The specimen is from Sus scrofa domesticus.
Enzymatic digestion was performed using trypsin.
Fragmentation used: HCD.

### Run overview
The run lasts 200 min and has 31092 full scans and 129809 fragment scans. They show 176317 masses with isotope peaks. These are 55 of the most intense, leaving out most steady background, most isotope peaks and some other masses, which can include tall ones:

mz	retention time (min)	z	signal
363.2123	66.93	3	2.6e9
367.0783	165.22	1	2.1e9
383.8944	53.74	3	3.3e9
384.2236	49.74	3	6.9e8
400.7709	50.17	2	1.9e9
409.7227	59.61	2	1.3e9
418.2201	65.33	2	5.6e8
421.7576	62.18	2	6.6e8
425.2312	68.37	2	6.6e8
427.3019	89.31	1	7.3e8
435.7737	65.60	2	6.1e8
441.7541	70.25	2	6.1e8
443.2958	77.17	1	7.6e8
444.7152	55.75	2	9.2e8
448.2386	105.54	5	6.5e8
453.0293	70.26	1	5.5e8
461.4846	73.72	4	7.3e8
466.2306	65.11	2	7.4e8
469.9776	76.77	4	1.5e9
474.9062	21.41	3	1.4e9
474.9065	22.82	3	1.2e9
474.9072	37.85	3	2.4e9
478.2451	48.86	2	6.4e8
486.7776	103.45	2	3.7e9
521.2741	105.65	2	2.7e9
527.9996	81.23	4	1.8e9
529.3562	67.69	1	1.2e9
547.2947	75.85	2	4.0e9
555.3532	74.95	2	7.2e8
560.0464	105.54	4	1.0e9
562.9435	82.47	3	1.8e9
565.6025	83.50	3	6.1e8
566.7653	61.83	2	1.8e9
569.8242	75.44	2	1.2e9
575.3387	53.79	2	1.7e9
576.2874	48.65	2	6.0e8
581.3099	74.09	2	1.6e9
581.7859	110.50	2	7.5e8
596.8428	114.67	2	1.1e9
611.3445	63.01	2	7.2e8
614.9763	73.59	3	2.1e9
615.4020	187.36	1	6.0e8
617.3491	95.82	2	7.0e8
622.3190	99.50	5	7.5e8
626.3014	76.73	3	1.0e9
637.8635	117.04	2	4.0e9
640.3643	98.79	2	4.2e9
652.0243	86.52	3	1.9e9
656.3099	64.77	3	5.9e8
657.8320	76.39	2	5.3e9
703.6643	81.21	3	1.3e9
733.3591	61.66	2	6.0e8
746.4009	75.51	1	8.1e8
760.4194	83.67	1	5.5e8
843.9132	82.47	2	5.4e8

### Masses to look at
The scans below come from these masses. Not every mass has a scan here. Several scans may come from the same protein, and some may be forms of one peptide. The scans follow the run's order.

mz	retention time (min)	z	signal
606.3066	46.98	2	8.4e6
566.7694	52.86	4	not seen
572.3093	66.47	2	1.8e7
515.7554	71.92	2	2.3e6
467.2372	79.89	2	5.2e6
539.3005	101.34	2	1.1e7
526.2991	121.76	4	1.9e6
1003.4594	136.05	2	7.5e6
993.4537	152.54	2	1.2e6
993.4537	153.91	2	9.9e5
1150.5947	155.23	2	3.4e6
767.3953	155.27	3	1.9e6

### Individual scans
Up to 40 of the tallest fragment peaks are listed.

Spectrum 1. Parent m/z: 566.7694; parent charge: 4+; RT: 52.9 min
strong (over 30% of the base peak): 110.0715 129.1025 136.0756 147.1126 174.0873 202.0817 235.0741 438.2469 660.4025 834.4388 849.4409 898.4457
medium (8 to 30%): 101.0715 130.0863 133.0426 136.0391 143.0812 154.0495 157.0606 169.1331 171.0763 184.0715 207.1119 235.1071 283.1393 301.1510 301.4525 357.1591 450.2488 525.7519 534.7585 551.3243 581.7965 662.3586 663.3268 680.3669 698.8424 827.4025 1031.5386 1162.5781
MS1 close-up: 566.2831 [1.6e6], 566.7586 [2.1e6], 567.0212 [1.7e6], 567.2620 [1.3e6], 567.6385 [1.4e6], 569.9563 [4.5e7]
Best match: YKPVC[+57.0215]NQVEC[+57.0215]HPYLNQSK
Confidence: toss-up, 60%
From: Aldo-keto reductase (AKR1C8, Q2TJA5), if the peptide is right
Identified fragments: immonium Q = 101.0715 | immonium H = 110.0715 | y1-18 = 129.1025 | y1-17 = 130.0863 | immonium C(cam) = 133.0426 | immonium Y = 136.0756 | y1 = 147.1126 | y7 = 849.4409

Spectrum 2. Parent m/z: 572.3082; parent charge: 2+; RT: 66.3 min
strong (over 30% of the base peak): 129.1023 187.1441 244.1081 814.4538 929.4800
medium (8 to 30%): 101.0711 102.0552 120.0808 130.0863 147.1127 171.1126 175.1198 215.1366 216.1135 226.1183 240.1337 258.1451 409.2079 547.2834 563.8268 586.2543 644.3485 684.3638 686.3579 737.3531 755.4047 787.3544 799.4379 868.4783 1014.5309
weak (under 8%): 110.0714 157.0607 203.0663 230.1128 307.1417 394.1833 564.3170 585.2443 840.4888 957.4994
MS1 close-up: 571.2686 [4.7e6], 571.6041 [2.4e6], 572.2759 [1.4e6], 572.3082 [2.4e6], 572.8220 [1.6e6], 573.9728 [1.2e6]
Best match: TIDGLNQNLR
Confidence: very likely, 90%
From: Aldo-keto reductase (AKR1C8, Q2TJA5)
Identified fragments: immonium Q = 101.0711 | y1 = 175.1198 | a2 = 187.1441 | b2 = 215.1366 | y5 = 644.3485 | y7 = 814.4538 | y8 = 929.4800

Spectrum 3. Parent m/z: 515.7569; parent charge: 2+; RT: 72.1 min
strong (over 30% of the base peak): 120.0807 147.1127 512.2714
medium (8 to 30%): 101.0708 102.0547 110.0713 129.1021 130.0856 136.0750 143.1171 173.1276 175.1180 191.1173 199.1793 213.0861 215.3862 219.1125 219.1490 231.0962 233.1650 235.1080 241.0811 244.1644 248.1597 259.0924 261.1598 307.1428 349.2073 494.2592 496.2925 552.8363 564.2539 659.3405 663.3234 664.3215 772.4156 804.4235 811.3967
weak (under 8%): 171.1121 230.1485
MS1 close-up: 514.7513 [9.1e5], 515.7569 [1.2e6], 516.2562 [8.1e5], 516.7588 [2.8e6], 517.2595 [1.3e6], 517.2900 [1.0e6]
Best match: EELFYTTK
Confidence: near certain, 99%
From: Aldo-keto reductase (AKR1C8, Q2TJA5)
Identified fragments: a1 = 102.0547 | immonium F = 120.0807 | y1-18 = 129.1021 | y1-17 = 130.0856 | immonium Y = 136.0750 | y1 = 147.1127 | y2-18 = 230.1485 | a2 = 231.0962 | int. LF-28 = 233.1650 | b2-18 = 241.0811 | y2 = 248.1597 | b2 = 259.0924 | int. LF = 261.1598 | y3 = 349.2073 | y4-18 = 494.2592 | y4 = 512.2714 | y5 = 659.3405 | y6 = 772.4156

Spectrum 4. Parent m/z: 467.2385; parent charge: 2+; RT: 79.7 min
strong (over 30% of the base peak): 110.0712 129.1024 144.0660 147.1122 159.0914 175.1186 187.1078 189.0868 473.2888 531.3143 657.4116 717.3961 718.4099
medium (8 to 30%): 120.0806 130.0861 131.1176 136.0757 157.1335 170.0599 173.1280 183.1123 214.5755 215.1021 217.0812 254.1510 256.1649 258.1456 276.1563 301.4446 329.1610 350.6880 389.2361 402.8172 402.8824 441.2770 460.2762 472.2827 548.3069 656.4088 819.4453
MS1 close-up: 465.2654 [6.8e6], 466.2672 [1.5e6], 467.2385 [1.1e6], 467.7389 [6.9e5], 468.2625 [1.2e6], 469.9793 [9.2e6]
Best match: DTWAALEK
Confidence: near certain, 99%
From: Aldo-keto reductase (AKR1C8, Q2TJA5)
Identified fragments: y1-18 = 129.1024 | y1-17 = 130.0861 | y1 = 147.1122 | immonium W = 159.0914 | a2 = 189.0868 | b2 = 217.0812 | int. AAL = 256.1649 | y2-18 = 258.1456 | y2 = 276.1563 | int. WAA = 329.1610 | y6-17^2+ = 350.6880 | y3 = 389.2361 | y4 = 460.2762 | y5 = 531.3143 | y6 = 717.3961

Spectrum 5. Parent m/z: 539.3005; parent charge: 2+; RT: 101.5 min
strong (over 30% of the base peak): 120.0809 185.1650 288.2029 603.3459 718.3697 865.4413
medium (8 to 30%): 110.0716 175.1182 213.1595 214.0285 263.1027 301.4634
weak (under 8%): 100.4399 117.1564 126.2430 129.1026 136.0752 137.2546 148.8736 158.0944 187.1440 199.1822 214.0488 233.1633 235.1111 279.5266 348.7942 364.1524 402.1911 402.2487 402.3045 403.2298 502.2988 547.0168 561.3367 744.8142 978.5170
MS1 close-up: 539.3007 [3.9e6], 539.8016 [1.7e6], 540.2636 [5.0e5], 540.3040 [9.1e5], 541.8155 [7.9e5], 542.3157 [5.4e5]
Best match: VIFDTVDLR
Confidence: near certain, 99%
From: Aldo-keto reductase (AKR1C8, Q2TJA5)
Identified fragments: immonium F = 120.0809 | y1-17 = 158.0944 | y1 = 175.1182 | a2 = 185.1650 | b2 = 213.1595 | int. FD = 263.1027 | y2 = 288.2029 | int. FDT = 364.1524 | y3 = 403.2298 | y4 = 502.2988 | y5 = 603.3459 | y6 = 718.3697 | y7 = 865.4413 | y8 = 978.5170

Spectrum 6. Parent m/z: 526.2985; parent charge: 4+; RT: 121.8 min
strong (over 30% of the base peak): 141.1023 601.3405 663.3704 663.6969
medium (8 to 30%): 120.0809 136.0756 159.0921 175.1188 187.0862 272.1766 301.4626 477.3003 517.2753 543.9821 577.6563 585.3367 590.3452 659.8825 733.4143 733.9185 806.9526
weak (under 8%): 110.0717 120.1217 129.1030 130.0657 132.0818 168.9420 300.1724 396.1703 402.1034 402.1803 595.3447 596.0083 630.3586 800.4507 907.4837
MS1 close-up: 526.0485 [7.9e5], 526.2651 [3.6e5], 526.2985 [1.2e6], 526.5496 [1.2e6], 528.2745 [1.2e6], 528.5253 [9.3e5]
Best match: LWATFFRPELVRPALER selected as M+1
Confidence: near certain, 99%
From: Aldo-keto reductase (AKR1C8, Q2TJA5)
Identified fragments: immonium F = 120.0809 | immonium W = 159.0921 | y1 = 175.1188 | a2 = 272.1766 | b2 = 300.1724 | y8^2+ = 477.3003 | y13^3+ = 543.9821 | y14^3+ = 577.6563 | y5 = 585.3367 | y10^2+ = 590.3452 | y15^3+ = 601.3405 | y11-17^2+ = 659.8825 | y16^3+ = 663.3704 | y12-17^2+ = 733.4143 | y12-17^2+ iso1 = 733.9185 | y13-17^2+ = 806.9526

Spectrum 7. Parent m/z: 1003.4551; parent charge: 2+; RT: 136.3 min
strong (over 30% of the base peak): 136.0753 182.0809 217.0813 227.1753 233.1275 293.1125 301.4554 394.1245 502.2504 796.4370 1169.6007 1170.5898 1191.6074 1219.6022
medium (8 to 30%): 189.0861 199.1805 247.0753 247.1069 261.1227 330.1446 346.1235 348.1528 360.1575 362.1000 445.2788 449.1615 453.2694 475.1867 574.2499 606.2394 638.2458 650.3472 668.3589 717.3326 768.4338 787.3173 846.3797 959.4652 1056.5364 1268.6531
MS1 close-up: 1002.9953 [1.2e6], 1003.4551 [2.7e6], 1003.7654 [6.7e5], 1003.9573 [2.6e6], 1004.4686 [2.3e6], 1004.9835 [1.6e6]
Best match: LLFAVDHPYYPYSEEY
Confidence: likely, 75%
From: Aldo-keto reductase (AKR1C8, Q2TJA5), if the peptide is right
Identified fragments: immonium Y = 136.0753 | y1 = 182.0809 | a2 = 199.1805 | b2 = 227.1753 | y2-18 = 293.1125 | int. PYS-18 = 330.1446 | int. SEE = 346.1235 | int. PYS = 348.1528 | b4 = 445.2788 | int. PYSEE = 606.2394 | a7 = 768.4338 | y6 = 787.3173 | b7 = 796.4370 | b9 = 1056.5364 | b10 = 1219.6022

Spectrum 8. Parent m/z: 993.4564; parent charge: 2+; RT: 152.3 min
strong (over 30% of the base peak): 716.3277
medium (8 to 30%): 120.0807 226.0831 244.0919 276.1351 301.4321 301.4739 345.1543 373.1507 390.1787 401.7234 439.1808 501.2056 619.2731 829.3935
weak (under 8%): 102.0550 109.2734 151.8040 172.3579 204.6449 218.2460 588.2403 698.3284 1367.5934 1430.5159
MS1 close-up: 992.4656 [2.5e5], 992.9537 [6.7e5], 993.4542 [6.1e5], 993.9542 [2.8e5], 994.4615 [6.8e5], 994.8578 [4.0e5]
Best match: ENFQVFDFELPPEDMK selected as M+1
Confidence: very likely, 90%
From: Aldo-keto reductase (AKR1C8, Q2TJA5)
Identified fragments: a1 = 102.0550 | immonium F = 120.0807 | b2-18 = 226.0831 | b2 = 244.0919 | int. FQ = 276.1351 | b3-18 = 373.1507 | int. NFQ = 390.1787 | int. PPED = 439.1808 | b4-18 = 501.2056 | y5 = 619.2731 | y6-18 = 698.3284 | y6 = 716.3277 | y11 = 1367.5934

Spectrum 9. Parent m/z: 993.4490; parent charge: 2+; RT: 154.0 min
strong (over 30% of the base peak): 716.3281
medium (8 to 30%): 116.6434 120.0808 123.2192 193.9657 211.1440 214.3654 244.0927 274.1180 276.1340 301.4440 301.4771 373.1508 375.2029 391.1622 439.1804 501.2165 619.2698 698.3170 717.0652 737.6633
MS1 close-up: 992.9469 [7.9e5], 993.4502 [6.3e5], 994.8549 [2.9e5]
Best match: ENFQVFDFELPPEDMK selected as M+1
Confidence: very likely, 85%
From: Aldo-keto reductase (AKR1C8, Q2TJA5)
Identified fragments: immonium F = 120.0808 | int. LP = 211.1440 | b2 = 244.0927 | int. FQ = 276.1340 | b3-18 = 373.1508 | int. FQV = 375.2029 | b3 = 391.1622 | int. PPED = 439.1804 | b4-18 = 501.2165 | y5 = 619.2698 | y6-18 = 698.3170 | y6 = 716.3281

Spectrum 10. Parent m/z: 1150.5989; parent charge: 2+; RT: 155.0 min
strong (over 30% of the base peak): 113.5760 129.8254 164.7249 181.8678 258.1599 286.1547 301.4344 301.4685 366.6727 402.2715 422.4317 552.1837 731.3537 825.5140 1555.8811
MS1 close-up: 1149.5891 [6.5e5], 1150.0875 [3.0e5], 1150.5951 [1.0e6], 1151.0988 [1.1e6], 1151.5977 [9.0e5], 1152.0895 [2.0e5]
Best match: WVEESNPYLLEDPVLNAIAK
Confidence: toss-up, 60%
From: Aldo-keto reductase (AKR1C8, Q2TJA5), if the peptide is right
Identified fragments: a2 = 258.1599 | b2 = 286.1547 | y4 = 402.2715 | y8 = 825.5140 | y14 = 1555.8811

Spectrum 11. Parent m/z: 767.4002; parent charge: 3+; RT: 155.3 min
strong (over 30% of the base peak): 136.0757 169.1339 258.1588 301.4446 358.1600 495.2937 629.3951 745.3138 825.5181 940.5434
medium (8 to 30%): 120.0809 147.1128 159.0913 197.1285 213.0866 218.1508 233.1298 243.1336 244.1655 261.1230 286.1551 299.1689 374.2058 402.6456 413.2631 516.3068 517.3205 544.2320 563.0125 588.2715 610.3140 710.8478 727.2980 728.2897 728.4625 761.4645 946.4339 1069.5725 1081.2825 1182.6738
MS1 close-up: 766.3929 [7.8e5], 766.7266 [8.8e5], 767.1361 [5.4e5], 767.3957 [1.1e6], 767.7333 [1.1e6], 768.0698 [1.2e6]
Best match: WVEESNPYLLEDPVLNAIAK
Confidence: near certain, 99%
From: Aldo-keto reductase (AKR1C8, Q2TJA5)
Identified fragments: immonium Y = 136.0757 | y1 = 147.1128 | immonium W = 159.0913 | int. PV-28 = 169.1339 | int. PV = 197.1285 | int. DP = 213.0866 | y2 = 218.1508 | int. PY-28 = 233.1298 | int. LE = 243.1336 | a2 = 258.1588 | int. PY = 261.1230 | b2 = 286.1551 | int. LNA = 299.1689 | int. VEE = 358.1600 | int. PYL = 374.2058 | y8^2+ = 413.2631 | int. PVLNA = 495.2937 | y5 = 516.3068 | b4 = 544.2320 | y6 = 629.3951 | b6-18 = 727.2980 | b6-17 = 728.2897 | y7 = 728.4625 | b6 = 745.3138 | y8 = 825.5181 | y9 = 940.5434 | y10 = 1069.5725 | y11 = 1182.6738

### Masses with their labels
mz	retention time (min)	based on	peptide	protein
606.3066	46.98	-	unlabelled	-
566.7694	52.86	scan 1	YKPVC[+57.0215]NQVEC[+57.0215]HPYLNQSK (uncertain)	AKR1C8, if the peptide is right
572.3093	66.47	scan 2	TIDGLNQNLR	AKR1C8
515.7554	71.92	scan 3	EELFYTTK	AKR1C8
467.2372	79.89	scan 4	DTWAALEK	AKR1C8
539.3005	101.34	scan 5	VIFDTVDLR	AKR1C8
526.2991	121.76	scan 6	LWATFFRPELVRPALER selected as M+1	AKR1C8
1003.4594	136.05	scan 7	LLFAVDHPYYPYSEEY (uncertain)	AKR1C8, if the peptide is right
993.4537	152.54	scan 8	ENFQVFDFELPPEDMK selected as M+1	AKR1C8
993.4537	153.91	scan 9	ENFQVFDFELPPEDMK selected as M+1	AKR1C8
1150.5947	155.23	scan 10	WVEESNPYLLEDPVLNAIAK (uncertain)	AKR1C8, if the peptide is right
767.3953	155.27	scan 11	WVEESNPYLLEDPVLNAIAK	AKR1C8

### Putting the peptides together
- Scans 2, 3, 4, 5, 6, 8, 9 and 11: 7 peptides of Aldo-keto reductase (AKR1C8, Q2TJA5). These scans cover residues 76-100, 136-152, 226-245 and 278-303 of its 322 residues. Scans 1, 7 and 10 may belong here too.